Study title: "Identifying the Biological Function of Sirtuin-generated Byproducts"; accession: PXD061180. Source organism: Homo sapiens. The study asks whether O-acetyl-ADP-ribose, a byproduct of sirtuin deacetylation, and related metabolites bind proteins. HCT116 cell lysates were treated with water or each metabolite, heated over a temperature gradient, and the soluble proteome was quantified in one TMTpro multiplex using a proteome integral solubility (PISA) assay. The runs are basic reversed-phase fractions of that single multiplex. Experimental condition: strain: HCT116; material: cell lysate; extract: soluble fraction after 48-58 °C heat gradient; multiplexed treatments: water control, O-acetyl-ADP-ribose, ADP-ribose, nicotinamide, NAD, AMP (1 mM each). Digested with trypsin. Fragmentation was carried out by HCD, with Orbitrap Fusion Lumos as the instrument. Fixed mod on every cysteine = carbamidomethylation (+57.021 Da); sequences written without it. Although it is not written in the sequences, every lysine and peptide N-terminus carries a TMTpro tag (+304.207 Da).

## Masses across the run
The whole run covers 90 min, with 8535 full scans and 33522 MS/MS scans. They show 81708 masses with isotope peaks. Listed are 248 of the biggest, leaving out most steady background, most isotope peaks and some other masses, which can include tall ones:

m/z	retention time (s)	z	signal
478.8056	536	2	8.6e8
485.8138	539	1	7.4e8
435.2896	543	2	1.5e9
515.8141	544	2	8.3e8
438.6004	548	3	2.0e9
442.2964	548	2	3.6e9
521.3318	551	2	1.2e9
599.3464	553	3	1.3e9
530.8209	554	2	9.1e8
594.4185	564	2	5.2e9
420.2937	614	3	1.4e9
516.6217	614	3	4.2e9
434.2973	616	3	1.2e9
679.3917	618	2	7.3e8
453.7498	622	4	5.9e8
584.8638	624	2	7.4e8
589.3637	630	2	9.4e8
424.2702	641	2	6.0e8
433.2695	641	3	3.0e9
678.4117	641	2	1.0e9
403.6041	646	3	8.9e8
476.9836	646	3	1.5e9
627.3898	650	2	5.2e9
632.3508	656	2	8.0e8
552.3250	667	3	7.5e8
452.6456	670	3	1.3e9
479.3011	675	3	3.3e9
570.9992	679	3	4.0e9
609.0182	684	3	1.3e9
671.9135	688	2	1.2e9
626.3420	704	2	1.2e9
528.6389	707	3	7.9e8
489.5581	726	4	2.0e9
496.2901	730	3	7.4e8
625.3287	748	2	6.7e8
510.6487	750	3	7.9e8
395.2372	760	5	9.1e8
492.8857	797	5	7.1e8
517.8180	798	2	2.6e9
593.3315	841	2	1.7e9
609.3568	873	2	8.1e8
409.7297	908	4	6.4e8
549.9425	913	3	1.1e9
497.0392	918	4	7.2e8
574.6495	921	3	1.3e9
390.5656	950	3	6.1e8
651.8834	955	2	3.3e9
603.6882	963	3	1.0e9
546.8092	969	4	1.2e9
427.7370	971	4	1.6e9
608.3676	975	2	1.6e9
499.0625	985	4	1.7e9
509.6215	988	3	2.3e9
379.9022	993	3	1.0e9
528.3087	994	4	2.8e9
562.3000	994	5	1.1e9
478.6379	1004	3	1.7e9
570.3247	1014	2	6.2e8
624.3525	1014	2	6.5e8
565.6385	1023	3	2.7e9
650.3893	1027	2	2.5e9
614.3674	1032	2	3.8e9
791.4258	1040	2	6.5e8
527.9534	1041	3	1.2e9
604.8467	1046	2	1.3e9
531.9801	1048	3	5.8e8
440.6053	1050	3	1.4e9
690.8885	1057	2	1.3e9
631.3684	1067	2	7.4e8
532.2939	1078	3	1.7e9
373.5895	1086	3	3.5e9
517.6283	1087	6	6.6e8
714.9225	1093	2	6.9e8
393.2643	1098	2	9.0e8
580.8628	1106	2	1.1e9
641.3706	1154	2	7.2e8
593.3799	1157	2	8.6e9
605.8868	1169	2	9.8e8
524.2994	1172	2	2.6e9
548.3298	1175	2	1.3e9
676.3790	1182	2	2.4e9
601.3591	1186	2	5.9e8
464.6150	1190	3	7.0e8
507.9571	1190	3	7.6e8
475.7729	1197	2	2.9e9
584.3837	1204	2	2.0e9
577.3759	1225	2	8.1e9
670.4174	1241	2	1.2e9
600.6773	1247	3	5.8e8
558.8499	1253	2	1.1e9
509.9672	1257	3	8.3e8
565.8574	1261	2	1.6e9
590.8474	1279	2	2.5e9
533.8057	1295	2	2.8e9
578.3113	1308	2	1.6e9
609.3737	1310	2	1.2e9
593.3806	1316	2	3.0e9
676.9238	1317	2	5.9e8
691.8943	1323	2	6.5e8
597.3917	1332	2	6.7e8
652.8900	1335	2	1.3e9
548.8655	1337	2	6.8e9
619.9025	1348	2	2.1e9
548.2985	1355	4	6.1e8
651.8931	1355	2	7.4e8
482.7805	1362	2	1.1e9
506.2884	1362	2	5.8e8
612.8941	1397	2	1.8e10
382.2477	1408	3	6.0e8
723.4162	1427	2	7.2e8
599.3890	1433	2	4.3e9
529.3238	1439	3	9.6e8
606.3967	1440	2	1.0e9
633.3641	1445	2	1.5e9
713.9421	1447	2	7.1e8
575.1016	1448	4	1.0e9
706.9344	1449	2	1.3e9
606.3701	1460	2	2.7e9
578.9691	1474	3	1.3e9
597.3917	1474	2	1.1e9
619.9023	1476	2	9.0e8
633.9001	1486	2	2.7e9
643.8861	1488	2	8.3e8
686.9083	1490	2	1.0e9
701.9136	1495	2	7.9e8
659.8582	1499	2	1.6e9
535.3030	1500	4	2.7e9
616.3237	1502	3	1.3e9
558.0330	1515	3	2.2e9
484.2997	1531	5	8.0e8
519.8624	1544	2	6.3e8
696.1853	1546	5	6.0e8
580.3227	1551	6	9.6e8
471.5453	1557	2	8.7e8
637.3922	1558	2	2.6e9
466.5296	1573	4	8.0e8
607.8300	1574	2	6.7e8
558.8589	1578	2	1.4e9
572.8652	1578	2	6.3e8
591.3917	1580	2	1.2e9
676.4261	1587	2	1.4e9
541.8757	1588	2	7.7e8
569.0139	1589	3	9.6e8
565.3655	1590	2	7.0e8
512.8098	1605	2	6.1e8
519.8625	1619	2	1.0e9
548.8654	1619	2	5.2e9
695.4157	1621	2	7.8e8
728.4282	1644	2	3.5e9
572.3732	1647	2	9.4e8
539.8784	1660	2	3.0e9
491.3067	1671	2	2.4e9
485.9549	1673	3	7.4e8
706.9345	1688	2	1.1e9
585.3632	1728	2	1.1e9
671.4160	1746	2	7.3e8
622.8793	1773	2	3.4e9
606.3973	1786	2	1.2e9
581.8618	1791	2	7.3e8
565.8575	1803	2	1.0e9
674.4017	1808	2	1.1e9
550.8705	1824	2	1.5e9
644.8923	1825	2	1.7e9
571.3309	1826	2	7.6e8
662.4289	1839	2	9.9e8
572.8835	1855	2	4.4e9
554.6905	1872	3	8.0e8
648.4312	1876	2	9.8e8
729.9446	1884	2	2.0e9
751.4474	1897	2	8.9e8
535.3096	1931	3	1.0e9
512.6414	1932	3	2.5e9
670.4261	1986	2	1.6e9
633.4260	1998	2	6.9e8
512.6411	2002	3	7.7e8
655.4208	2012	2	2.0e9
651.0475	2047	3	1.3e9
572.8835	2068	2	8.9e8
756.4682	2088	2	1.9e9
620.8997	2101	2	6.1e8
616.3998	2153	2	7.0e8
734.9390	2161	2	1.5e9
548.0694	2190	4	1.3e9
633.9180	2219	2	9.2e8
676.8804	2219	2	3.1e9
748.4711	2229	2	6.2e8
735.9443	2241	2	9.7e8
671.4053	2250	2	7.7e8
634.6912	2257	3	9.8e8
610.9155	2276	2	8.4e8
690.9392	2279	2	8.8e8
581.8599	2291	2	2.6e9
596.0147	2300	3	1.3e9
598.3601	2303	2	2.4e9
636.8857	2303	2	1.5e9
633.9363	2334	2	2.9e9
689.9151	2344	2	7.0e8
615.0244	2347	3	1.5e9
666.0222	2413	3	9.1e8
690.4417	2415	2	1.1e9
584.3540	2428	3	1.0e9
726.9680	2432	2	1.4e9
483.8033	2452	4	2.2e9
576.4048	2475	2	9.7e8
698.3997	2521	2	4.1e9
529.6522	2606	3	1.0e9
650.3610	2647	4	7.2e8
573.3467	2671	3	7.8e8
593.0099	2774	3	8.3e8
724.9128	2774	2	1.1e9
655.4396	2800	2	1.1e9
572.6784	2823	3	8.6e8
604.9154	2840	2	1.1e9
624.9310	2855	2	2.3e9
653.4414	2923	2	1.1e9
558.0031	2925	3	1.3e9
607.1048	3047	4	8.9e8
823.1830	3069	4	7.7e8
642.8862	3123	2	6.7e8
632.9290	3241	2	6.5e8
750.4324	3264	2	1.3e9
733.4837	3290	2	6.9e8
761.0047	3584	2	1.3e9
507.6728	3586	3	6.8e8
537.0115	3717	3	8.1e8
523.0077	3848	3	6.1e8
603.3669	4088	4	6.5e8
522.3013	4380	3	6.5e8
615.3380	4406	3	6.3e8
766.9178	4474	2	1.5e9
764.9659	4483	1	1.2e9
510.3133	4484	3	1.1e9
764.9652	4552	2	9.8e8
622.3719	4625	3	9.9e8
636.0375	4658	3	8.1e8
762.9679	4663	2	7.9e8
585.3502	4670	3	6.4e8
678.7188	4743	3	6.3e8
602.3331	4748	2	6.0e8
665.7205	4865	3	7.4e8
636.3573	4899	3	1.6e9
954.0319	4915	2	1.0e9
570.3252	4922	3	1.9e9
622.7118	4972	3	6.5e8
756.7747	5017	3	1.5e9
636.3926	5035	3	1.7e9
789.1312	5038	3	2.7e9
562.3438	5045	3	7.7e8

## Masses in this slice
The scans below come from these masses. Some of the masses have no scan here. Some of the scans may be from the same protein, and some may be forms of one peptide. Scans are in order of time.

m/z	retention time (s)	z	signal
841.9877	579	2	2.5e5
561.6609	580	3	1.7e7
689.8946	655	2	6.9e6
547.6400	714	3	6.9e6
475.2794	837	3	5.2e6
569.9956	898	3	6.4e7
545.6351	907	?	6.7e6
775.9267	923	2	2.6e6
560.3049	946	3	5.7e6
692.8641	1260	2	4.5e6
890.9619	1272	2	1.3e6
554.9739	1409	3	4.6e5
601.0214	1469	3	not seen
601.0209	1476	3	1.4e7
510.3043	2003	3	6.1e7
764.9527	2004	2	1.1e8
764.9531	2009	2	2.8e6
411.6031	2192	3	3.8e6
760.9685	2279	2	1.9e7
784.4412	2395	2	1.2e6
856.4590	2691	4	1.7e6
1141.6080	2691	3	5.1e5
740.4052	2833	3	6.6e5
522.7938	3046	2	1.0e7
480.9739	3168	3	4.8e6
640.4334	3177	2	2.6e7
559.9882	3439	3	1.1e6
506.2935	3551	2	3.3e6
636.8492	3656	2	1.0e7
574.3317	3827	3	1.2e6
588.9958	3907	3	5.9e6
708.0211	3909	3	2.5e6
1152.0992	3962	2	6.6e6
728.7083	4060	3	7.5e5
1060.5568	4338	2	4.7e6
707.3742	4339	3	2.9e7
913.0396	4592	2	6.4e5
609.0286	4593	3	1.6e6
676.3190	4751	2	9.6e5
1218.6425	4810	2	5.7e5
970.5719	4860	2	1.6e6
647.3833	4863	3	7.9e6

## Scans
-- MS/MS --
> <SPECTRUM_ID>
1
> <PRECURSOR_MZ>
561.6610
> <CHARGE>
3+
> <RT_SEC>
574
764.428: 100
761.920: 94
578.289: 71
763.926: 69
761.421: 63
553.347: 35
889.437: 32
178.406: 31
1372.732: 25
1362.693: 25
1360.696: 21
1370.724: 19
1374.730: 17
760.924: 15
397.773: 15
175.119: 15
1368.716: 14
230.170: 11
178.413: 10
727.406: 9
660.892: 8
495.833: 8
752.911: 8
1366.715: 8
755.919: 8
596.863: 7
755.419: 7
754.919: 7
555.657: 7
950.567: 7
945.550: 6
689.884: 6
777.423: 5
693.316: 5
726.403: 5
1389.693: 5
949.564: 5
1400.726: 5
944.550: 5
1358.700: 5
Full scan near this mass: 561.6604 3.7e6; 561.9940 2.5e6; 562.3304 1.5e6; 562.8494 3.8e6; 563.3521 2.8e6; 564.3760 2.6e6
Ranking:
  GKPVDSQTSR (confidence 0.99)
Source protein: HBS1-like protein (HBS1L, Q9Y450)
Assigned peaks: 175.12: y1, 578.29: y5, 693.32: y6, 889.44: y8, 397.77: b2 2+, 495.83: b4 2+, 553.35: b5 2+, 596.86: b6 2+, 660.89: b7 2+, 555.66: prec-H2O 3+

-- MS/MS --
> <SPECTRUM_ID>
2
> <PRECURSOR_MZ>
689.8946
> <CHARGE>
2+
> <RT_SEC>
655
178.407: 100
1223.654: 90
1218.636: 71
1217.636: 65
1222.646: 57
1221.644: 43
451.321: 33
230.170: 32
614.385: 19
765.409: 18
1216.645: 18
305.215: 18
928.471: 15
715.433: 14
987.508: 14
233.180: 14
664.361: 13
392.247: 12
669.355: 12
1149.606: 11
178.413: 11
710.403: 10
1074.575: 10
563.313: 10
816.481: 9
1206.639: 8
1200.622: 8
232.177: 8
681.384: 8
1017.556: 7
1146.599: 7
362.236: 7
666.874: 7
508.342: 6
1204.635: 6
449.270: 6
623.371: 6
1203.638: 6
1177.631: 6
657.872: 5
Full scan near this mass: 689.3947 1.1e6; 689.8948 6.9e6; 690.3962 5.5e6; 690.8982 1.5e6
Ranking:
  GSNTTYK (confidence 0.99)
Source protein: Mth938 domain-containing protein (AAMDC, Q9H7C9)
Assigned peaks: 451.32: y1, 614.39: y2, 715.43: y3, 816.48: y4, 1017.56: y6, 362.24: b1, 449.27: b2, 563.31: b3, 664.36: b4, 765.41: b5, 928.47: b6, 681.38: prec-NH3 2+, 305.22: cleaved tag

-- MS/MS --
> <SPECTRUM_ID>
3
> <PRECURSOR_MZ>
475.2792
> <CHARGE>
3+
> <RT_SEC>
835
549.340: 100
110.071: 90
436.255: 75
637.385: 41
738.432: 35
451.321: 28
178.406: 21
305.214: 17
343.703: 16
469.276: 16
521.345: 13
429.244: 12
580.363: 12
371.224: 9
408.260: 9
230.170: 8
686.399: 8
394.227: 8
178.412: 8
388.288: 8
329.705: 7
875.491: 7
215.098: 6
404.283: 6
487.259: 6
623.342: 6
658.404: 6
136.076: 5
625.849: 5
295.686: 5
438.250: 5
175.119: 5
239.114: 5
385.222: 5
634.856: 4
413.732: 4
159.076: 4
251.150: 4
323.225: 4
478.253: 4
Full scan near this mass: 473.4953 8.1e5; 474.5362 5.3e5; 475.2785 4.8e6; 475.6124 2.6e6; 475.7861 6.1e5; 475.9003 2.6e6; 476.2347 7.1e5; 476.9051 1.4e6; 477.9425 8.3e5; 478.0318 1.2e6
Ranking:
  MIHTGEK (confidence 0.99)
Source protein: Zinc finger protein 136 (ZNF136, P52737) (or a close relative)
Assigned peaks: 451.32: y1, 580.36: y2, 637.39: y3, 738.43: y4, 875.49: y5, 438.25: y5 2+, 436.26: b1, 549.34: b2, 686.40: b3, 343.70: b3 2+, 394.23: b4 2+, 487.26: b6 2+, 429.24: y5-H2O 2+, 385.22: b4-H2O 2+, 413.73: b5-H2O 2+, 478.25: b6-H2O 2+, 408.26: a1, 521.35: a2, 658.40: a3, 469.28: prec-H2O 3+, 159.08: internal-TG, 239.11: internal-HT, 251.15: internal-IH, 110.07: Imm-H, 305.21: cleaved tag

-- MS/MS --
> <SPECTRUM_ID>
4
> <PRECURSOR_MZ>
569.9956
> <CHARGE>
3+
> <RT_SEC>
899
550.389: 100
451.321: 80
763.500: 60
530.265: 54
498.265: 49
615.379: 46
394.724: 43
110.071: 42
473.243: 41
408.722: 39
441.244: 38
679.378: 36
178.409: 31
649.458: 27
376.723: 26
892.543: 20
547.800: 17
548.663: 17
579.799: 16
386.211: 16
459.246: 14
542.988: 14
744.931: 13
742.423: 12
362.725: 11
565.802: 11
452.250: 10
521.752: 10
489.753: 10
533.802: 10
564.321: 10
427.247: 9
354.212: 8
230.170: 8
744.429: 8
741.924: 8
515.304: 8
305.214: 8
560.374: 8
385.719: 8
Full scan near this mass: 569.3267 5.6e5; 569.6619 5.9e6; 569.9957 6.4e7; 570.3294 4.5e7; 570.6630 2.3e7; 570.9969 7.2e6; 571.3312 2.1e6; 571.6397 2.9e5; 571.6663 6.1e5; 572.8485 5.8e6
Ranking:
  M(ox)LNHENVVK (confidence 0.99)
Source protein: Serine/threonine-protein kinase Chk1 (CHEK1, O14757)
Assigned peaks: 451.32: y1, 550.39: y2, 649.46: y3, 763.50: y4, 892.54: y5, 515.30: y6 2+, 452.25: b1, 679.38: b3, 408.72: b4 2+, 473.24: b5 2+, 530.27: b6 2+, 579.80: b7 2+, 615.38: b3-CH4SO, 521.75: b6-NH3 2+, 548.66: prec-CH4SO 3+, 564.32: prec-NH3 3+, 110.07: Imm-H, 305.21: cleaved tag

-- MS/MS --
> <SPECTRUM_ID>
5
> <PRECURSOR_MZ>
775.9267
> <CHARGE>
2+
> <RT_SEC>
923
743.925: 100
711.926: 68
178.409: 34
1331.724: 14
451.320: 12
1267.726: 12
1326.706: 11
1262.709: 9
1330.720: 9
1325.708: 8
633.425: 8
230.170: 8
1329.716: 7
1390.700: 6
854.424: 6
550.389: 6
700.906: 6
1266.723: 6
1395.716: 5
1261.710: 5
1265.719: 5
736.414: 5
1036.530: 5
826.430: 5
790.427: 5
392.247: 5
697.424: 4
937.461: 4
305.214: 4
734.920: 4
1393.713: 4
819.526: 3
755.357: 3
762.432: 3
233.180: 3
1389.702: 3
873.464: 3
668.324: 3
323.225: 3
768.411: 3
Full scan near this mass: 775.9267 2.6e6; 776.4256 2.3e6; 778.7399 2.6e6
Ranking:
  SM(ox)ESVM(ox)VK (confidence 0.90)
Source protein: DNA-directed RNA polymerase II subunit RPB1 (POLR2A, P24928)
Assigned peaks: 451.32: y1, 550.39: y2, 697.42: y3, 392.25: b1, 668.32: b3, 755.36: b4, 854.42: b5, 633.43: y3-CH4SO, 819.53: y5-CH4SO, 790.43: b5-CH4SO, 937.46: b6-CH4SO, 1036.53: b7-CH4SO, 826.43: a5, 743.93: prec-CH4SO 2+, 305.21: cleaved tag

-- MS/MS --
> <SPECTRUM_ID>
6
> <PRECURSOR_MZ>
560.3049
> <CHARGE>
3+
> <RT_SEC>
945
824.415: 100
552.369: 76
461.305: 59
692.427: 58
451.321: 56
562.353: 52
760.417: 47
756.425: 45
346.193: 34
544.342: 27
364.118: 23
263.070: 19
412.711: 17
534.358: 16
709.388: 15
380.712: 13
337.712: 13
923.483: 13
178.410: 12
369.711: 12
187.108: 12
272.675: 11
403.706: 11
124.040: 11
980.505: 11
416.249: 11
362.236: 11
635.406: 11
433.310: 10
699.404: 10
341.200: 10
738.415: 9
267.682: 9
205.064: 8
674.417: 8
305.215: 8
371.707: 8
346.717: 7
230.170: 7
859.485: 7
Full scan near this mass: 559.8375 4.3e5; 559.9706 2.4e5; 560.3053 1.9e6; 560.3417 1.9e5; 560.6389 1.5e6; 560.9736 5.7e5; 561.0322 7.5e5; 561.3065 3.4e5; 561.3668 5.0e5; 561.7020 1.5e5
Ranking:
  GVTM(ox)DVGM(ox)TK (confidence 0.99)
Source protein: HBS1-like protein (HBS1L, Q9Y450)
Assigned peaks: 451.32: y1, 552.37: y2, 699.40: y3, 756.43: y4, 362.24: b1, 461.31: b2, 562.35: b3, 709.39: b4, 824.42: b5, 923.48: b6, 980.51: b7, 267.68: y2-H2O 2+, 635.41: y3-CH4SO, 341.20: y3-H2O 2+, 692.43: y4-CH4SO, 738.42: y4-H2O, 369.71: y4-H2O 2+, 544.34: b3-H2O, 760.42: b5-CH4SO, 859.49: b6-CH4SO, 433.31: a2, 534.36: a3, 205.06: internal-GM(ox), 263.07: internal-M(ox)D, 364.12: internal-TM(ox)D, 305.22: cleaved tag

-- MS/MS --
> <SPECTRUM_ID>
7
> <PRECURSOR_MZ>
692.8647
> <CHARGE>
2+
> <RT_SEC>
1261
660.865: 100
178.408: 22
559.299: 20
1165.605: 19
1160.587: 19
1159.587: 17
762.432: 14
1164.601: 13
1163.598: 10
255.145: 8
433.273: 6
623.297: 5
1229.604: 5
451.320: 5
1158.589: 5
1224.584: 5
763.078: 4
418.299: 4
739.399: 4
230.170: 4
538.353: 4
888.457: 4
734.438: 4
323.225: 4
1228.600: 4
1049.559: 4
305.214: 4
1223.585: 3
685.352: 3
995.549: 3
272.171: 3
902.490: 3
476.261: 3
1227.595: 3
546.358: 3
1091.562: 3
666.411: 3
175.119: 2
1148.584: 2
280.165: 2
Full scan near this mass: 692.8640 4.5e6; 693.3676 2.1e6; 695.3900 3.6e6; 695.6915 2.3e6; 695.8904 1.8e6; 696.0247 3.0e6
Ranking:
  QLTDM(ox)GFPR (confidence 0.90)
Source protein: Trinucleotide repeat-containing gene 6C protein (TNRC6C, Q9HCJ0)
Assigned peaks: 175.12: y1, 272.17: y2, 476.26: y4, 623.30: y5, 433.27: b1, 546.36: b2, 762.43: b4, 255.15: y2-NH3, 559.30: y5-CH4SO, 888.46: y8-CH4SO, 902.49: b6-CH4SO, 1049.56: b7-CH4SO, 734.44: a4, 660.87: prec-CH4SO 2+, 305.21: cleaved tag

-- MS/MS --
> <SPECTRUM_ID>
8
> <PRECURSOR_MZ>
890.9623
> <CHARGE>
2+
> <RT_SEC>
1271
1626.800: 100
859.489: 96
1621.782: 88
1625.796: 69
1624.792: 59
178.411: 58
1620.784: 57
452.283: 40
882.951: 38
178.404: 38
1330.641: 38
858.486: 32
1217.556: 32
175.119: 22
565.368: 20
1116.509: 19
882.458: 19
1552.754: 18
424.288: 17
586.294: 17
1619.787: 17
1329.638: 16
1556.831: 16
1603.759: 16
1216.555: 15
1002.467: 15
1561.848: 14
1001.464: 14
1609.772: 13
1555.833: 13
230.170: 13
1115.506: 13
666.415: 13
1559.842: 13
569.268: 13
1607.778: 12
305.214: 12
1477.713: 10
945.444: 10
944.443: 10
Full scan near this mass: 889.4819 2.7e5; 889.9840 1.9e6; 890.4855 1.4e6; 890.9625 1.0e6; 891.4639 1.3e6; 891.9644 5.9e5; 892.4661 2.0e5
Ranking:
  FLTNGPSSSPGQER (confidence 0.99)
Source protein: Myosin-14 (MYH14, Q7Z406)
Assigned peaks: 175.12: y1, 586.29: y5, 944.44: y9, 1001.46: y10, 1115.51: y11, 1216.56: y12, 1329.64: y13, 452.28: b1, 565.37: b2, 666.42: b3, 569.27: y5-NH3, 424.29: a1, 305.21: cleaved tag, 945.44: y9 M+1, 1002.47: y10 M+1

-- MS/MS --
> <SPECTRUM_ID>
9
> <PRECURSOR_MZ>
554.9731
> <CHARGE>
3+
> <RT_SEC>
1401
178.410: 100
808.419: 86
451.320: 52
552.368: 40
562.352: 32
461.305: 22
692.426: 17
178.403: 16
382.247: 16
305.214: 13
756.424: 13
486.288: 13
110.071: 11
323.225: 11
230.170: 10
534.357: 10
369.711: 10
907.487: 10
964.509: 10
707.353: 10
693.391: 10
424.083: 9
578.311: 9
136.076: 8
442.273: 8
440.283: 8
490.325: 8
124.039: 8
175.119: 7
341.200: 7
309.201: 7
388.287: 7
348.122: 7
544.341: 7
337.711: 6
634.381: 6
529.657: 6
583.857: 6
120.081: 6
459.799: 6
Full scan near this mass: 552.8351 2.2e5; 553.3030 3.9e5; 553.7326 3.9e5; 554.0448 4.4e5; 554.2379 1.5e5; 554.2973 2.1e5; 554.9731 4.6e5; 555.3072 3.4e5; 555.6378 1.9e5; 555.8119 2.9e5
Against scan 6, this peptide measures about 16.00 Da lighter. The peaks in common include that scan's b2, b3, y1, y2 and y4. Shifted by that mass: that scan's b4 to 693.39, b5 to 808.42, b6 to 907.49, b7 to 964.51.
Ranking:
  GVTMDVGM(ox)TK (confidence 0.99)
Source protein: HBS1-like protein (HBS1L, Q9Y450)
Assigned peaks: 451.32: y1, 552.37: y2, 756.42: y4, 461.31: b2, 562.35: b3, 693.39: b4, 808.42: b5, 907.49: b6, 964.51: b7, 341.20: y3-H2O 2+, 692.43: y4-CH4SO, 369.71: y4-H2O 2+, 544.34: b3-H2O, 534.36: a3, 348.12: internal-TMD, 305.21: cleaved tag

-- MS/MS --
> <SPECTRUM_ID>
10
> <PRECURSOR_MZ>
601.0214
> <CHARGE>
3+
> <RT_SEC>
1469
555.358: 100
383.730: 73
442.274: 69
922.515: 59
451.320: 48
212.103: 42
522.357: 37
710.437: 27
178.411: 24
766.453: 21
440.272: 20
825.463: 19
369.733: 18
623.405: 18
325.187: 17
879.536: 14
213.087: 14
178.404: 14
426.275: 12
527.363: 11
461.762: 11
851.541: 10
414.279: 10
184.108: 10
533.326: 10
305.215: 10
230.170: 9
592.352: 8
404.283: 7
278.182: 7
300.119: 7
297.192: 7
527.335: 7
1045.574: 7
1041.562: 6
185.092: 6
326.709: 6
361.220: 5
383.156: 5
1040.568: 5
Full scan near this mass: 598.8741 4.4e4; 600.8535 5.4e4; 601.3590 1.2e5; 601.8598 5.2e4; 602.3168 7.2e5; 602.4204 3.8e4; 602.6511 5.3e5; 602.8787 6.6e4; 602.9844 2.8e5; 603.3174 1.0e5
Ranking:
  HLPNLPDSTAK (confidence 0.99)
Source protein: COP9 signalosome complex subunit 4 (COPS4, Q9BT78)
Assigned peaks: 451.32: y1, 522.36: y2, 623.41: y3, 710.44: y4, 825.46: y5, 922.52: y6, 461.76: y6 2+, 442.27: b1, 555.36: b2, 278.18: b2 2+, 326.71: b3 2+, 766.45: b4, 383.73: b4 2+, 879.54: b5, 440.27: b5 2+, 414.28: a1, 527.36: a2, 851.54: a5, 184.11: internal-PN-CO, 185.09: internal-PD-CO, 212.10: internal-PN, 213.09: internal-PD, 300.12: internal-PDS, 325.19: internal-LPN, 305.22: cleaved tag

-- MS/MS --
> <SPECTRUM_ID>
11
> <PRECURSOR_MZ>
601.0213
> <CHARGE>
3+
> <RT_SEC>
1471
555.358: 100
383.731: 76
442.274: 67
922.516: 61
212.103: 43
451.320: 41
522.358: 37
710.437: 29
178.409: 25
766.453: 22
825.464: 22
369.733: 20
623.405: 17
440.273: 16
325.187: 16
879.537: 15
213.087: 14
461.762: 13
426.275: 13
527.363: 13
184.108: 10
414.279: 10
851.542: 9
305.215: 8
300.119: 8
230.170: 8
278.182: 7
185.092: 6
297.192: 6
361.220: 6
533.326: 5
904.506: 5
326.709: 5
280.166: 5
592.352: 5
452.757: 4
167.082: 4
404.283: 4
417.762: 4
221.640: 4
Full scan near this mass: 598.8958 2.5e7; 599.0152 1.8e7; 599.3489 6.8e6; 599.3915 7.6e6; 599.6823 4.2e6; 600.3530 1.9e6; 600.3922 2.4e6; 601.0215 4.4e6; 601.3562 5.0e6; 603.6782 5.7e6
Same precursor as scan 10 and at about the same time. The peaks in common include scan 10's b5 2+, y1, y2, y3, y4, y5, y6 and y6 2+.
Ranking:
  HLPNLPDSTAK (confidence 0.99)
Source protein: COP9 signalosome complex subunit 4 (COPS4, Q9BT78)
Assigned peaks: 451.32: y1, 522.36: y2, 623.41: y3, 710.44: y4, 825.46: y5, 922.52: y6, 461.76: y6 2+, 442.27: b1, 221.64: b1 2+, 555.36: b2, 278.18: b2 2+, 326.71: b3 2+, 766.45: b4, 383.73: b4 2+, 879.54: b5, 440.27: b5 2+, 904.51: y6-H2O, 452.76: y6-H2O 2+, 414.28: a1, 527.36: a2, 851.54: a5, 184.11: internal-PN-CO, 185.09: internal-PD-CO, 212.10: internal-PN, 213.09: internal-PD, 300.12: internal-PDS, 325.19: internal-LPN, 305.22: cleaved tag

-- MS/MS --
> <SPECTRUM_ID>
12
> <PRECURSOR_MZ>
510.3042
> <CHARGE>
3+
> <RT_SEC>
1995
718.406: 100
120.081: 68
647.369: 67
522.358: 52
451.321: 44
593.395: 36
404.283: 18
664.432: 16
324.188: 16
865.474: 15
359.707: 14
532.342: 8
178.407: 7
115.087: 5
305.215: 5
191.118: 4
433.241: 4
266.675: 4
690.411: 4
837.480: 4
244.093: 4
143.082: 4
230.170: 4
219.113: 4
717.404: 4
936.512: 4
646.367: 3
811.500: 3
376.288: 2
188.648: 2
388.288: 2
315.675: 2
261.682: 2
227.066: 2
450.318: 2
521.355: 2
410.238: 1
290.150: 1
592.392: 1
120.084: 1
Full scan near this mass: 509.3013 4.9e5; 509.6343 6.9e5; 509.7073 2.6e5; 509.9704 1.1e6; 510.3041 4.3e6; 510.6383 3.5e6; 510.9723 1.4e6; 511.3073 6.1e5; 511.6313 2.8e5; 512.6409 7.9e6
Ranking:
  VQDAFAAAK (confidence 0.99)
Source protein: Large neutral amino acids transporter small subunit 1 (SLC7A5, Q01650)
Assigned peaks: 451.32: y1, 522.36: y2, 261.68: y2 2+, 593.40: y3, 664.43: y4, 811.50: y5, 404.28: b1, 532.34: b2, 647.37: b3, 718.41: b4, 865.47: b5, 936.51: b6, 376.29: a1, 690.41: a4, 837.48: a5, 115.09: internal-AA-CO, 143.08: internal-AA, 191.12: internal-AF-CO, 219.11: internal-AF, 244.09: internal-QD, 290.15: internal-AFA, 120.08: Imm-F, 305.22: cleaved tag

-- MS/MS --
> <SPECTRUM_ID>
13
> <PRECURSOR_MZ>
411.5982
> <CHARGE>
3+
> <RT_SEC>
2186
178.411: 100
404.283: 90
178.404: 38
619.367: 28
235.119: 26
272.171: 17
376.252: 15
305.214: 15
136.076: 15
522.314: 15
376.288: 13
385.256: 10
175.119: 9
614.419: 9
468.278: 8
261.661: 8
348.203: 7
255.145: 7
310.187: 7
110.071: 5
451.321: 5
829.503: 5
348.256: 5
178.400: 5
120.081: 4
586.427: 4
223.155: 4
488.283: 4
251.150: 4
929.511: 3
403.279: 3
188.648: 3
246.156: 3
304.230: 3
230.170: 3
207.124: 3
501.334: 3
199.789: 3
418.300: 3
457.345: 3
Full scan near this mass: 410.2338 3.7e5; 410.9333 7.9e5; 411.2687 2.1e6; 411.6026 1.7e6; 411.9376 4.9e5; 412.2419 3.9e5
Ranking:
  VPLPHIPR (confidence 0.99)
Source protein: Axin-1 (AXIN1, O15169)
Assigned peaks: 175.12: y1, 272.17: y2, 385.26: y3, 522.31: y4, 261.66: y4 2+, 619.37: y5, 310.19: y5 2+, 829.50: y7, 404.28: b1, 501.33: b2, 614.42: b3, 255.15: y2-NH3, 376.29: a1, 586.43: a3, 207.12: internal-PH-CO, 223.16: internal-HI-CO, 235.12: internal-PH, 251.15: internal-HI, 348.20: internal-LPH, 110.07: Imm-H, 305.21: cleaved tag

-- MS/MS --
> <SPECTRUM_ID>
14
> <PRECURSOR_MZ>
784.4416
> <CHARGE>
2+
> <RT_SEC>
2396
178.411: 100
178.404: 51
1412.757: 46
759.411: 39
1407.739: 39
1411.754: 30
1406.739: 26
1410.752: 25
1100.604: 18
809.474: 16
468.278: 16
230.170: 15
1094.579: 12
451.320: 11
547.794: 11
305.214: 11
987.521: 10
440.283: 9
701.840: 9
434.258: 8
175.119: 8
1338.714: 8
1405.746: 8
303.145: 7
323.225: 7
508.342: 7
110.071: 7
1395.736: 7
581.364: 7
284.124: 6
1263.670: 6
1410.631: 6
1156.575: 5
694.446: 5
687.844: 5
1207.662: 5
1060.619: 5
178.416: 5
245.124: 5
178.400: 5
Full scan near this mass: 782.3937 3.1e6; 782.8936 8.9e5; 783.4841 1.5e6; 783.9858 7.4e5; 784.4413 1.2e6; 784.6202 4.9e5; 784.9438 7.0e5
Ranking:
  YILDNNGIVSR (confidence 0.99)
Source protein: Axin-1 (AXIN1, O15169)
Assigned peaks: 175.12: y1, 759.41: y7, 987.52: y9, 1100.60: y10, 468.28: b1, 581.36: b2, 694.45: b3, 809.47: b4, 1094.58: b7, 1207.66: b8, 245.12: y2-NH3, 440.28: a1, 305.21: cleaved tag

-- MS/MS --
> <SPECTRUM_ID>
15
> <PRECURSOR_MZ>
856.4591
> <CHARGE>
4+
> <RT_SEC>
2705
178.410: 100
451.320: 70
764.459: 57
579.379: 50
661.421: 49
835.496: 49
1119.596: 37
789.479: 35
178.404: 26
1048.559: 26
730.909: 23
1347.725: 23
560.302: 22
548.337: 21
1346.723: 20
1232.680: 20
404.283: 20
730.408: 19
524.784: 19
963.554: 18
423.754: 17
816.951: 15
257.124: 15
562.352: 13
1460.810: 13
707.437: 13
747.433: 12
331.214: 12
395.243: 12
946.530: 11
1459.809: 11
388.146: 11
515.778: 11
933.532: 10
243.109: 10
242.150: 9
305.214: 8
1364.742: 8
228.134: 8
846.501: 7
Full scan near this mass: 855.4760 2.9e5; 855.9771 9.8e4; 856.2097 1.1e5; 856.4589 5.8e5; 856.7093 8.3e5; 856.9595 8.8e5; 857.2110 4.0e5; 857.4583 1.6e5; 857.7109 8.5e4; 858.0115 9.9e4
Ranking:
  VSGLQGSDALNIQQNQTSGGSLQAGQQK (confidence 0.99)
Source protein: Transcription factor Sp1 (SP1, P08047)
Assigned peaks: 451.32: y1, 579.38: y2, 707.44: y3, 764.46: y4, 835.50: y5, 963.55: y6, 1364.74: y11, 404.28: b1, 548.34: b3, 661.42: b4, 789.48: b5, 846.50: b6, 933.53: b7, 1048.56: b8, 1119.60: b9, 1232.68: b10, 1346.72: b11, 1459.81: b12, 562.35: y2-NH3, 747.43: y4-NH3, 946.53: y6-NH3, 1347.73: y11-NH3, 228.13: internal-LN, 242.15: internal-LQ, 243.11: internal-QN, 257.12: internal-QQ, 388.15: internal-QGSD, 305.21: cleaved tag, 1460.81: b12 M+1

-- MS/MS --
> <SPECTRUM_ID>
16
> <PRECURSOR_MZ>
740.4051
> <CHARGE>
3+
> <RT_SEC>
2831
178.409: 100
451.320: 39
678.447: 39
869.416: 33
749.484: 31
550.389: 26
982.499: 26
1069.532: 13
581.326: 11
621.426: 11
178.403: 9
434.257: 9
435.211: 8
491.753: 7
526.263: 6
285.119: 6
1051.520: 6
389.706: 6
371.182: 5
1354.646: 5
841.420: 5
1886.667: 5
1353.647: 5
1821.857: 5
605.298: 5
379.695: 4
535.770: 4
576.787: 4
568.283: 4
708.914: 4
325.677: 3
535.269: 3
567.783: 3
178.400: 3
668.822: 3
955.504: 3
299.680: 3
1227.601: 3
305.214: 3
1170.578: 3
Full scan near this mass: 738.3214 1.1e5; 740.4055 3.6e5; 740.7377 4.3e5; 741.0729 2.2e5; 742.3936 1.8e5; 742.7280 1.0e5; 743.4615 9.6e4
Ranking:
  EFCQLSTGGSVAGAVK (confidence 0.99)
Source protein: Histone deacetylase 2 (HDAC2, Q92769)
Assigned peaks: 451.32: y1, 550.39: y2, 621.43: y3, 678.45: y4, 749.48: y5, 434.26: b1, 581.33: b2, 869.42: b4, 982.50: b5, 1069.53: b6, 1170.58: b7, 1227.60: b8, 1051.52: b6-H2O, 1353.65: b10-H2O, 841.42: a4, 305.21: cleaved tag, 1354.65: b10-H2O M+1

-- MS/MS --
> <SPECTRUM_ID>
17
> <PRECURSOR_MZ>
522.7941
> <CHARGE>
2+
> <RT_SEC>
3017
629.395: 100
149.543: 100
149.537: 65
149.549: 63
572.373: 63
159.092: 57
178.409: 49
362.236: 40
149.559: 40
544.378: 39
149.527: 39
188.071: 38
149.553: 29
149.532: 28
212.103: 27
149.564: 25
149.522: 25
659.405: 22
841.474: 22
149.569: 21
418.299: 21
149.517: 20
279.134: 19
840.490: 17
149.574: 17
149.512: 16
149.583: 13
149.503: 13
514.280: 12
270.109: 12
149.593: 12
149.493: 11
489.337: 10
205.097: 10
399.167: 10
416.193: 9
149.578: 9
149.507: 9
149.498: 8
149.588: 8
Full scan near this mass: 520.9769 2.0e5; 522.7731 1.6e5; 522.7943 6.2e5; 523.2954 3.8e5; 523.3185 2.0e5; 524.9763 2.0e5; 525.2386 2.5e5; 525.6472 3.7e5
Ranking:
  GPLGPNW (confidence 0.85)
Source protein: Phosphatidylinositol transfer protein alpha isoform (PITPNA, Q00169) (or a close relative)
Assigned peaks: 205.10: y1, 416.19: y3, 362.24: b1, 572.37: b3, 629.40: b4, 840.49: b6, 399.17: y3-NH3, 544.38: a3, 514.28: prec-NH3 2+, 159.09: Imm-W

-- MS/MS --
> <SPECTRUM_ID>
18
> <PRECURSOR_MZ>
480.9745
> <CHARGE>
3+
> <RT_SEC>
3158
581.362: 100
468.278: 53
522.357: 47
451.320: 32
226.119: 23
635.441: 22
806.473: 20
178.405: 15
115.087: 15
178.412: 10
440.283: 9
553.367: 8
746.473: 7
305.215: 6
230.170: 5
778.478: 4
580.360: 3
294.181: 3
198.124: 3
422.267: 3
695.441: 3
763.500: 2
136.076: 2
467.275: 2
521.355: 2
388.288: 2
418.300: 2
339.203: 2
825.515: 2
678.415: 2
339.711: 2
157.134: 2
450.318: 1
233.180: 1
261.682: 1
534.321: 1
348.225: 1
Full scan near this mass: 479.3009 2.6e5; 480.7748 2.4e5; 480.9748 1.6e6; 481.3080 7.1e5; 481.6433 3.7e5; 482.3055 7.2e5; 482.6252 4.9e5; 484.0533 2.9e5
Ranking:
  YLPQLAK (confidence 0.80)
  YIPQLAK (confidence 0.20)
Source protein: Glutaryl-CoA dehydrogenase, mitochondrial (GCDH, Q92947) (or a close relative)
Assigned peaks (top candidate): 451.32: y1, 522.36: y2, 261.68: y2 2+, 635.44: y3, 763.50: y4, 468.28: b1, 581.36: b2, 678.42: b3, 806.47: b4, 746.47: y4-NH3, 422.27: y5-NH3 2+, 440.28: a1, 553.37: a2, 778.48: a4, 198.12: internal-PQ-CO, 226.12: internal-PQ, 339.20: internal-LPQ, 136.08: Imm-Y, 305.22: cleaved tag

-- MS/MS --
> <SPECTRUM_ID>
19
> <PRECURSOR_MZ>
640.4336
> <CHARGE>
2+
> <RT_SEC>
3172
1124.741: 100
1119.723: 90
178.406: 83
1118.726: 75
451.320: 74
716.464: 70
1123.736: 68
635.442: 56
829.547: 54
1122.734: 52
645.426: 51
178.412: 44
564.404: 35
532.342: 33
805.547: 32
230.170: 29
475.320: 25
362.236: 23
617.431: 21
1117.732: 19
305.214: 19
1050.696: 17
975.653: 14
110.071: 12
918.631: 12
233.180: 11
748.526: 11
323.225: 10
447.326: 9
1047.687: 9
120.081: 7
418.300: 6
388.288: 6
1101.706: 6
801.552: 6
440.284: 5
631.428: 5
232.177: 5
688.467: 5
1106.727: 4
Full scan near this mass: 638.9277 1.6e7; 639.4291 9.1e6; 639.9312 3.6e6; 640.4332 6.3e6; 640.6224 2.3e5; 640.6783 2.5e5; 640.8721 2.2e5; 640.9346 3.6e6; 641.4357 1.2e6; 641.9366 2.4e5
Ranking:
  GLGIAIK (confidence 0.99)
Source protein: Magnesium transporter NIPA2 (NIPA2, Q8N8Q9) (or a close relative)
Assigned peaks: 451.32: y1, 564.40: y2, 635.44: y3, 748.53: y4, 805.55: y5, 918.63: y6, 362.24: b1, 475.32: b2, 532.34: b3, 645.43: b4, 716.46: b5, 829.55: b6, 617.43: y3-H2O, 447.33: a2, 688.47: a5, 801.55: a6, 631.43: prec-H2O 2+, 305.21: cleaved tag

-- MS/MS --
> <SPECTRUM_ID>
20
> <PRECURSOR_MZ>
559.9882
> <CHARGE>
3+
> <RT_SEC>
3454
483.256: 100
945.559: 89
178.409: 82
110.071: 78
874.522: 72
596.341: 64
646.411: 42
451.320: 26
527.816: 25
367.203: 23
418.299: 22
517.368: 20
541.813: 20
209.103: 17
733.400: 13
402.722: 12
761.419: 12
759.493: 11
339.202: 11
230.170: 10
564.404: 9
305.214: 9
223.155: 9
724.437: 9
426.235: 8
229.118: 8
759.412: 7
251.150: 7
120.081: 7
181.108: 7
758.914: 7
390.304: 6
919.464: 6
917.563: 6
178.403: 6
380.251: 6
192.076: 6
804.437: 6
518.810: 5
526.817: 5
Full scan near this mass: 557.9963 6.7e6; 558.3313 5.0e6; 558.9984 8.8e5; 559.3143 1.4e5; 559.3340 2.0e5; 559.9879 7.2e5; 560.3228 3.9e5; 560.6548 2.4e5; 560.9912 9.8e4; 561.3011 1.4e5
Ranking: unknown

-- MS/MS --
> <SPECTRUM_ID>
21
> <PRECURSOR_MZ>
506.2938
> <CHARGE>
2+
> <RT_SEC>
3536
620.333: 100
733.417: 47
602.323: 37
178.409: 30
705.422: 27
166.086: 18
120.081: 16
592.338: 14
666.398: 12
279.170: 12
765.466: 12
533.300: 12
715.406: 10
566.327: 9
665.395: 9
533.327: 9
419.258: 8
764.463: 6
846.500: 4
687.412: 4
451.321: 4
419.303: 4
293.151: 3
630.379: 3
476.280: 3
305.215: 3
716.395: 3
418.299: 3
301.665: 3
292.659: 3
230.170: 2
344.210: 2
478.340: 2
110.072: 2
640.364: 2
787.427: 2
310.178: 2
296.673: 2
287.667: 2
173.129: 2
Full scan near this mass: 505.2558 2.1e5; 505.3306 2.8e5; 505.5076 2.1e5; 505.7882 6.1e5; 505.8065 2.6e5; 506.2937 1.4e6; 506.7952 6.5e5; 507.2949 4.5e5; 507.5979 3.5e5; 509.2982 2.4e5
Ranking:
  NGGSILF (confidence 0.99)
Source protein: Lysosomal Pro-X carboxypeptidase (PRCP, P42785)
Assigned peaks: 166.09: y1, 279.17: y2, 419.26: b1, 476.28: b2, 533.30: b3, 620.33: b4, 733.42: b5, 846.50: b6, 602.32: b4-H2O, 715.41: b5-H2O, 716.40: b5-NH3, 592.34: a4, 705.42: a5, 120.08: Imm-F, 305.22: cleaved tag

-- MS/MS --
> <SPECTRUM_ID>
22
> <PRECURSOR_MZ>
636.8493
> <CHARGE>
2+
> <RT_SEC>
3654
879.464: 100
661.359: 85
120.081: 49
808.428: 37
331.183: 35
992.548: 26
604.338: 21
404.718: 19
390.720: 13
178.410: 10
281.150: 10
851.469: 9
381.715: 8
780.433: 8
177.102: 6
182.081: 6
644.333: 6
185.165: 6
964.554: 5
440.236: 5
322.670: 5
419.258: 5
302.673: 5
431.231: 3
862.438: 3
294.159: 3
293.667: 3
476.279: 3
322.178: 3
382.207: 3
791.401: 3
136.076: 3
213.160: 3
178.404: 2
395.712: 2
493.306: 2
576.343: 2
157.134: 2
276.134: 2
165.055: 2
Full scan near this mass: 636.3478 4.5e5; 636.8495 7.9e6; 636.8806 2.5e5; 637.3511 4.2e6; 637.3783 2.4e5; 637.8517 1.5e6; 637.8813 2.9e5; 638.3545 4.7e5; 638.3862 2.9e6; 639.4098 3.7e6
Ranking:
  NGQGFALVY (confidence 0.99)
Source protein: Ras-related protein Rap-1A (RAP1A, P62834) (or a close relative)
Assigned peaks: 182.08: y1, 281.15: y2, 419.26: b1, 476.28: b2, 604.34: b3, 661.36: b4, 808.43: b5, 879.46: b6, 992.55: b7, 644.33: b4-NH3, 791.40: b5-NH3, 862.44: b6-NH3, 576.34: a3, 780.43: a5, 851.47: a6, 964.55: a7, 185.17: internal-LV-CO, 213.16: internal-LV, 276.13: internal-GFA, 120.08: Imm-F, 136.08: Imm-Y

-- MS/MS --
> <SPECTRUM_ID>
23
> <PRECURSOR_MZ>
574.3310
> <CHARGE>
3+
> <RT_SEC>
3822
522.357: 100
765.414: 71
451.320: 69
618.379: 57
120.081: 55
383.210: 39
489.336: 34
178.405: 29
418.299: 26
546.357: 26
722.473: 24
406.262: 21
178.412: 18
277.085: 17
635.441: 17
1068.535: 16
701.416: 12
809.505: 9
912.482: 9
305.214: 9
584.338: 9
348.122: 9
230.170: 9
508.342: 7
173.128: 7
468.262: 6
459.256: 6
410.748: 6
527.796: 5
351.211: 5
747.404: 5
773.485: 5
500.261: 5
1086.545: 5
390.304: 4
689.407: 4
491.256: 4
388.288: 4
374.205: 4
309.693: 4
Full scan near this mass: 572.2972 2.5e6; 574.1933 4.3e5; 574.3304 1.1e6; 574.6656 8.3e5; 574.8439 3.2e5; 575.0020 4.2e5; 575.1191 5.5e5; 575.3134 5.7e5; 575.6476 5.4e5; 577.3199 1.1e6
Ranking:
  LAEM(ox)FSSLAK (confidence 0.99)
Source protein: BTB/POZ domain-containing protein KCTD14 (KCTD14, Q9BQ13)
Assigned peaks: 451.32: y1, 522.36: y2, 635.44: y3, 722.47: y4, 809.51: y5, 418.30: b1, 489.34: b2, 618.38: b3, 765.41: b4, 912.48: b5, 1086.55: b7, 701.42: b4-CH4SO, 747.40: b4-H2O, 1068.54: b7-H2O, 390.30: a1, 277.09: internal-EM(ox), 348.12: internal-AEM(ox), 120.08: Imm-F, 305.21: cleaved tag

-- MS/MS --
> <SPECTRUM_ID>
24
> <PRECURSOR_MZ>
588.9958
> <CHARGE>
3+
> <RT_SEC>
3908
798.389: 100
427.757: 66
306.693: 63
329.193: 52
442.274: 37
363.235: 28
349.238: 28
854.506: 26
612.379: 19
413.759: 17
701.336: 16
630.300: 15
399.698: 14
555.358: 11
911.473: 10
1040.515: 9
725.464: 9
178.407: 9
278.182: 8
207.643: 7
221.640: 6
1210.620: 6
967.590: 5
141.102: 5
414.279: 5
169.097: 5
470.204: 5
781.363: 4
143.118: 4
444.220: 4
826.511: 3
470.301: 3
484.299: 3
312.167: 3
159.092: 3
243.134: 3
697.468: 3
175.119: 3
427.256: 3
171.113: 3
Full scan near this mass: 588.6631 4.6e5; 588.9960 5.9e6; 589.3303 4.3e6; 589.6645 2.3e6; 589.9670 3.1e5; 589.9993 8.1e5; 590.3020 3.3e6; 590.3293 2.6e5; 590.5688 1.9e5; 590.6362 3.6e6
Ranking:
  HLGLEIPAWDGPR (confidence 0.99)
Source protein: NAD-dependent protein deacylase sirtuin-6 (SIRT6, Q8N6T7)
Assigned peaks: 175.12: y1, 329.19: y3, 444.22: y4, 630.30: y5, 701.34: y6, 798.39: y7, 399.70: y7 2+, 911.47: y8, 1040.52: y9, 1210.62: y11, 442.27: b1, 221.64: b1 2+, 555.36: b2, 278.18: b2 2+, 612.38: b3, 306.69: b3 2+, 725.46: b4, 363.24: b4 2+, 854.51: b5, 427.76: b5 2+, 967.59: b6, 484.30: b6 2+, 312.17: y3-NH3, 781.36: y7-NH3, 414.28: a1, 697.47: a4, 826.51: a5, 141.10: internal-PA-CO, 143.12: internal-LG-CO, 169.10: internal-PA, 171.11: internal-LG, 243.13: internal-LE, 470.20: internal-PAWD, 159.09: Imm-W

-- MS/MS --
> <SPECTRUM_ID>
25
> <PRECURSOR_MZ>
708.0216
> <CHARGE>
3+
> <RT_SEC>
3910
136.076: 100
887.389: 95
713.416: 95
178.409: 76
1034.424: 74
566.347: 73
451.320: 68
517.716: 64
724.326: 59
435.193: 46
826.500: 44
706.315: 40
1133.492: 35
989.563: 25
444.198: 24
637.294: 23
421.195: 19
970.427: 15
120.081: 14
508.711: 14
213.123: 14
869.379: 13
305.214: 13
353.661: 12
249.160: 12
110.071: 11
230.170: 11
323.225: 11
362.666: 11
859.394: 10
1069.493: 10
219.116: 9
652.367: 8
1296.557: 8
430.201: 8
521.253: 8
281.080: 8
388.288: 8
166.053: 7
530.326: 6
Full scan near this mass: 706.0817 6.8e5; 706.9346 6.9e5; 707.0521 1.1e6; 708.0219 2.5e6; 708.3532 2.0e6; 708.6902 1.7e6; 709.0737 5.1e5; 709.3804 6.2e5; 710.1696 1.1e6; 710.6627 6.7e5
Ranking:
  GCDSYM(ox)VYLFDK (confidence 0.99)
Source protein: Inhibitor of nuclear factor kappa-B kinase subunit alpha (CHUK, O15111)
Assigned peaks: 451.32: y1, 566.35: y2, 713.42: y3, 826.50: y4, 989.56: y5, 637.29: b3, 724.33: b4, 887.39: b5, 1034.42: b6, 1133.49: b7, 1296.56: b8, 706.32: b4-H2O, 869.38: b5-H2O, 970.43: b6-CH4SO, 1069.49: b7-CH4SO, 859.39: a5, 120.08: Imm-F, 136.08: Imm-Y, 305.21: cleaved tag

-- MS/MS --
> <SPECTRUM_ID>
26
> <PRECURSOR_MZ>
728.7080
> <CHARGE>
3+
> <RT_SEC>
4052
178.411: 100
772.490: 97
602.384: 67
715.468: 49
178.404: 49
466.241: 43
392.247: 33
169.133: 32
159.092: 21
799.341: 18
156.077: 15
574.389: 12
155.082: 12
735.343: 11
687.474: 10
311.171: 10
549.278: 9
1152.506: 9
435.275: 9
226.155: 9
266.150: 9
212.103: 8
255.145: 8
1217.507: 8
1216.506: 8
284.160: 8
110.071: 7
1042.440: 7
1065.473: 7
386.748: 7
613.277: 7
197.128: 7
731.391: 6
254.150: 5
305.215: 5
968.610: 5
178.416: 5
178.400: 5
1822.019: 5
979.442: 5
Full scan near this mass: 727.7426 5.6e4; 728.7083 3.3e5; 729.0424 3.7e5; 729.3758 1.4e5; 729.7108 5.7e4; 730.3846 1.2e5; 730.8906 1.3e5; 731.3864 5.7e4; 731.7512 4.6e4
Ranking:
  SPLLGPVSSGWGEM(ox)PNVH (confidence 0.99)
Source protein: Trinucleotide repeat-containing gene 6C protein (TNRC6C, Q9HCJ0)
Assigned peaks: 156.08: y1, 255.15: y2, 466.24: y4, 613.28: y5, 799.34: y7, 1042.44: y9, 1216.51: y11, 392.25: b1, 602.38: b3, 715.47: b4, 772.49: b5, 968.61: b7, 549.28: y5-CH4SO, 735.34: y7-CH4SO, 1065.47: y10-CH4SO, 1152.51: y11-CH4SO, 574.39: a3, 687.47: a4, 155.08: internal-GP, 169.13: internal-PV-CO, 197.13: internal-PV, 212.10: internal-PN, 254.15: internal-GPV, 266.15: internal-PVS-H2O, 284.16: internal-PVS, 311.17: internal-PNV, 110.07: Imm-H, 159.09: Imm-W, 305.22: cleaved tag, 1217.51: y11 M+1

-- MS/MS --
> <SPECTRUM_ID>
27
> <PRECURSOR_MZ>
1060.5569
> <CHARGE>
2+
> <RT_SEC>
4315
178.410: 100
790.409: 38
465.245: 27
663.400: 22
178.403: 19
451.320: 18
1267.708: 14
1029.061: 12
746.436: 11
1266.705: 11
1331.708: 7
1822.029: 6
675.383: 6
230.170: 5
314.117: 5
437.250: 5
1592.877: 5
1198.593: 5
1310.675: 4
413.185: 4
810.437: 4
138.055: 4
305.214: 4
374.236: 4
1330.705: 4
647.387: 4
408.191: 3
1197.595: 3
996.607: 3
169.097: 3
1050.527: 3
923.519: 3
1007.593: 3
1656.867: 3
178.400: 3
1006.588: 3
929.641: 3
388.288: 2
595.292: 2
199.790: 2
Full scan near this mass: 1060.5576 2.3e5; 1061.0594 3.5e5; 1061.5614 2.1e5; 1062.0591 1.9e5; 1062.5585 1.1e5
Ranking:
  CPLDPYFIM(ox)PDK (confidence 0.99)
Source protein: DNA replication licensing factor MCM5 (MCM5, P33992)
Assigned peaks: 451.32: y1, 663.40: y3, 810.44: y4, 923.52: y5, 1330.71: y8, 465.25: b1, 675.38: b3, 790.41: b4, 1050.53: b6, 1197.60: b7, 1310.68: b8, 746.44: y4-CH4SO, 1006.59: y6-CH4SO, 1266.71: y8-CH4SO, 437.25: a1, 647.39: a3, 408.19: internal-PYF, 305.21: cleaved tag, 1007.59: y6-CH4SO M+1, 1198.59: b7 M+1, 1267.71: y8-CH4SO M+1, 1331.71: y8 M+1

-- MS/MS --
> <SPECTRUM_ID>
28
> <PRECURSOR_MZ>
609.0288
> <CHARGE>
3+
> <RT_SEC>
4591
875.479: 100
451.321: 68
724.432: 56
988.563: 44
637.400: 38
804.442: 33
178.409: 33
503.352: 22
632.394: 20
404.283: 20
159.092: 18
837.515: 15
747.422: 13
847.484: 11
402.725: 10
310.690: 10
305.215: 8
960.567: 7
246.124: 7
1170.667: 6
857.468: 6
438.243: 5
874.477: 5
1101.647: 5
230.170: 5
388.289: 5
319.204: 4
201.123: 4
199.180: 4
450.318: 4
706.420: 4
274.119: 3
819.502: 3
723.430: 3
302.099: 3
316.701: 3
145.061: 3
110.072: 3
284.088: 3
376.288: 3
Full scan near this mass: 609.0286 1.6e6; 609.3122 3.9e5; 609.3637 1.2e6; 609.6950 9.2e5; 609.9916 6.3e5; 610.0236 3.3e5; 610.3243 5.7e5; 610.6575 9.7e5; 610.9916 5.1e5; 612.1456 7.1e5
Ranking:
  VVEN(deam)GALLSWK (confidence 0.99)
Source protein: Dystroglycan 1 (DAG1, Q14118)
Assigned peaks: 451.32: y1, 637.40: y2, 319.20: y2 2+, 724.43: y3, 837.52: y4, 404.28: b1, 503.35: b2, 632.39: b3, 747.42: b4, 804.44: b5, 875.48: b6, 988.56: b7, 1101.65: b8, 310.69: y2-NH3 2+, 706.42: y3-H2O, 819.50: y4-H2O, 857.47: b6-H2O, 1170.67: b9-H2O, 376.29: a1, 847.48: a6, 960.57: a7, 201.12: internal-LS, 246.12: internal-SW-CO, 274.12: internal-SW, 284.09: internal-EN(deam)G-H2O, 302.10: internal-EN(deam)G, 159.09: Imm-W, 305.22: cleaved tag

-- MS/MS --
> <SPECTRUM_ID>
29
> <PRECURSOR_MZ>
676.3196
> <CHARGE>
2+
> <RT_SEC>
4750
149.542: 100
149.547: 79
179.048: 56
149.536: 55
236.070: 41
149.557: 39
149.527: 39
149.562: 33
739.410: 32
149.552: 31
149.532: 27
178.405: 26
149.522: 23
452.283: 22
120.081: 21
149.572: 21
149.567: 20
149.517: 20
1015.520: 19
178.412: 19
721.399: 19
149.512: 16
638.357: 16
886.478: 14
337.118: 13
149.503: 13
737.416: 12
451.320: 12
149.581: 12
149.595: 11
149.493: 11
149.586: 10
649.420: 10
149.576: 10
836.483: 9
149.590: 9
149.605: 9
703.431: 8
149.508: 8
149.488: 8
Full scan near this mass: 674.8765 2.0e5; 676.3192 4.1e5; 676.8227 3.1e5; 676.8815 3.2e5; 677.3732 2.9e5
Ranking:
  FWTFETGC (confidence 0.99)
Source protein: Procollagen-lysine,2-oxoglutarate 5-dioxygenase 1 (PLOD1, Q02809)
Assigned peaks: 179.05: y1, 236.07: y2, 337.12: y3, 452.28: b1, 638.36: b2, 739.41: b3, 886.48: b4, 1015.52: b5, 721.40: b3-H2O, 120.08: Imm-F

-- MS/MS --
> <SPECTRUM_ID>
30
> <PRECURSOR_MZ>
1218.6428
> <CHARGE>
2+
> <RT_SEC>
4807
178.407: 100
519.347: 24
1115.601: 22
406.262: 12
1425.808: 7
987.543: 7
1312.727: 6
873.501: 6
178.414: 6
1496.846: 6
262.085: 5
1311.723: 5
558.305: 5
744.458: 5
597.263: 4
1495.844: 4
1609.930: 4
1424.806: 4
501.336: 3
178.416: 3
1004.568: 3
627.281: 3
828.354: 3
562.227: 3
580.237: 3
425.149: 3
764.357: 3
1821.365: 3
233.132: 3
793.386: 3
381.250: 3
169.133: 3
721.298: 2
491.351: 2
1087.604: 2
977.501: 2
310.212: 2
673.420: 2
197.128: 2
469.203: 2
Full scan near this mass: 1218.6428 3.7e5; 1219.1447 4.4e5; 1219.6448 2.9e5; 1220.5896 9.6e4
Ranking:
  TIPGAENQPVIAIGGSYGGM(ox)LA (confidence 0.99)
Source protein: Lysosomal Pro-X carboxypeptidase (PRCP, P42785)
Assigned peaks: 627.28: y6, 828.35: y9, 406.26: b1, 519.35: b2, 673.42: b4, 744.46: b5, 873.50: b6, 987.54: b7, 1115.60: b8, 1311.72: b10, 1424.81: b11, 1495.84: b12, 764.36: y9-CH4SO, 501.34: b2-H2O, 491.35: a2, 1087.60: a8, 262.09: internal-GGM(ox), 310.21: internal-PVI, 381.25: internal-PVIA, 425.15: internal-YGGM(ox), 469.20: internal-ENQP, 597.26: internal-PGAENQ, 1312.73: b10 M+1, 1496.85: b12 M+1

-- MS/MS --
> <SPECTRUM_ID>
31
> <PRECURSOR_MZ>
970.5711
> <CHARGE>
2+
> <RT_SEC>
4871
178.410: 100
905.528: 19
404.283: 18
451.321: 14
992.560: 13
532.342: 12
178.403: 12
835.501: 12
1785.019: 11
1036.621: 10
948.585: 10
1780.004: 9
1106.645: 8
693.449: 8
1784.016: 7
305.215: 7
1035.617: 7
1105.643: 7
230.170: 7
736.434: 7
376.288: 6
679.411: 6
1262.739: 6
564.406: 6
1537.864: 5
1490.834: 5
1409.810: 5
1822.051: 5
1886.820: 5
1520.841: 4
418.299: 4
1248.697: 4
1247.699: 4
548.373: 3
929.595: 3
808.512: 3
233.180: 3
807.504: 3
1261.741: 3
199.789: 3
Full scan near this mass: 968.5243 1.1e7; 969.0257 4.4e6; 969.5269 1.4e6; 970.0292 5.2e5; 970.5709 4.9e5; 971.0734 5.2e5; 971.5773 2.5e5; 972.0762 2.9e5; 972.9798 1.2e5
Ranking:
  VQFGVLSPDELK (confidence 0.99)
Source protein: DNA-directed RNA polymerase II subunit RPB1 (POLR2A, P24928)
Assigned peaks: 451.32: y1, 564.41: y2, 693.45: y3, 905.53: y5, 992.56: y6, 1105.64: y7, 1261.74: y9, 404.28: b1, 532.34: b2, 679.41: b3, 736.43: b4, 835.50: b5, 948.59: b6, 1035.62: b7, 1247.70: b9, 376.29: a1, 807.50: a5, 305.22: cleaved tag, 808.51: a5 M+1, 1106.65: y7 M+1, 1248.70: b9 M+1

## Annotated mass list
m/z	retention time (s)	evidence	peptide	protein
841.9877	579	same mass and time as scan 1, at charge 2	GKPVDSQTSR	HBS1L
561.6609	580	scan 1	GKPVDSQTSR	HBS1L
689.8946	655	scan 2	GSNTTYK	AAMDC
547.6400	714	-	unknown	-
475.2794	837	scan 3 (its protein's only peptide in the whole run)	MIHTGEK	ZNF136 (or a close relative) (rests on one peptide)
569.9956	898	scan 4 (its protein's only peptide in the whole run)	M(ox)LNHENVVK	CHEK1 (rests on one peptide)
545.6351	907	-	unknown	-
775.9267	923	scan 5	SM(ox)ESVM(ox)VK	POLR2A
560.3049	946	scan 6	GVTM(ox)DVGM(ox)TK	HBS1L
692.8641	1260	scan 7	QLTDM(ox)GFPR	TNRC6C
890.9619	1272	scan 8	FLTNGPSSSPGQER	MYH14
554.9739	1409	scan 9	GVTMDVGM(ox)TK	HBS1L
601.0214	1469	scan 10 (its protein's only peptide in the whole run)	HLPNLPDSTAK	COPS4 (rests on one peptide)
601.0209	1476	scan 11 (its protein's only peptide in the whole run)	HLPNLPDSTAK	COPS4 (rests on one peptide)
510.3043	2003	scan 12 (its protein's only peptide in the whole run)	VQDAFAAAK	SLC7A5 (rests on one peptide)
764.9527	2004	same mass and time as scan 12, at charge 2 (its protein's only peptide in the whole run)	VQDAFAAAK	SLC7A5 (rests on one peptide)
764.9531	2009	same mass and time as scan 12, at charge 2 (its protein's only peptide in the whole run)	VQDAFAAAK	SLC7A5 (rests on one peptide)
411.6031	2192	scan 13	VPLPHIPR	AXIN1
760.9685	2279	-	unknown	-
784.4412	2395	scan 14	YILDNNGIVSR	AXIN1
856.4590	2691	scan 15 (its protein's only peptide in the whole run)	VSGLQGSDALNIQQNQTSGGSLQAGQQK	SP1 (rests on one peptide)
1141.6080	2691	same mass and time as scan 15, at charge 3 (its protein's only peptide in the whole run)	VSGLQGSDALNIQQNQTSGGSLQAGQQK	SP1 (rests on one peptide)
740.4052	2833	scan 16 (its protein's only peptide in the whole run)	EFCQLSTGGSVAGAVK	HDAC2 (rests on one peptide)
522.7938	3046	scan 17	GPLGPNW	PITPNA (or a close relative)
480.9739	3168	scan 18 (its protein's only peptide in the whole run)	YLPQLAK (I or L uncertain)	GCDH (or a close relative) (rests on one peptide)
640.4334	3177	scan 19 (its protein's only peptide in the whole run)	GLGIAIK	NIPA2 (or a close relative) (rests on one peptide)
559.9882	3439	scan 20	unknown	-
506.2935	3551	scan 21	NGGSILF	PRCP
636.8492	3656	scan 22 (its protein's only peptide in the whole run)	NGQGFALVY	RAP1A (or a close relative) (rests on one peptide)
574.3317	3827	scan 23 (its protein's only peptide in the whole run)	LAEM(ox)FSSLAK	KCTD14 (rests on one peptide)
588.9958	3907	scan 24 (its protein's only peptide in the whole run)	HLGLEIPAWDGPR	SIRT6 (rests on one peptide)
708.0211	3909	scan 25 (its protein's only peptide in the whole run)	GCDSYM(ox)VYLFDK	CHUK (rests on one peptide)
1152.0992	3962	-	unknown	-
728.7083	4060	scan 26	SPLLGPVSSGWGEM(ox)PNVH	TNRC6C
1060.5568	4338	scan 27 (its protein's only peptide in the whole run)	CPLDPYFIM(ox)PDK	MCM5 (rests on one peptide)
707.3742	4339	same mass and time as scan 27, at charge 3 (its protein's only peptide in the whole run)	CPLDPYFIM(ox)PDK	MCM5 (rests on one peptide)
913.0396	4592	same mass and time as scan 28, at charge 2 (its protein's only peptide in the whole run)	VVEN(deam)GALLSWK	DAG1 (rests on one peptide)
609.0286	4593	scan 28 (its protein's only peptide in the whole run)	VVEN(deam)GALLSWK	DAG1 (rests on one peptide)
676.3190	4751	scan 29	FWTFETGC	PLOD1
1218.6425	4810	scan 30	TIPGAENQPVIAIGGSYGGM(ox)LA	PRCP
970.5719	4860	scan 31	VQFGVLSPDELK	POLR2A
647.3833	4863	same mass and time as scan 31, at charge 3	VQFGVLSPDELK	POLR2A

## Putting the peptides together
- Scans 1, 6 and 9: 2 peptides of HBS1-like protein (HBS1L, Q9Y450). These scans cover residues 144-153 and 323-332 of its 684 residues.
- Scans 5 and 31: 2 peptides of DNA-directed RNA polymerase II subunit RPB1 (POLR2A, P24928). These scans cover residues 21-32 and 867-874 of its 1970 residues.
- Scans 7 and 26: 2 peptides of Trinucleotide repeat-containing gene 6C protein (TNRC6C, Q9HCJ0). These scans cover residues 1000-1017 and 1153-1161 of its 1936 residues.
- Scans 13 and 14: 2 peptides of Axin-1 (AXIN1, O15169). These scans cover residues 148-158 and 366-373 of its 862 residues.
- Scans 21 and 30: 2 peptides of Lysosomal Pro-X carboxypeptidase (PRCP, P42785). These scans cover residues 82-88 and 164-185 of its 496 residues.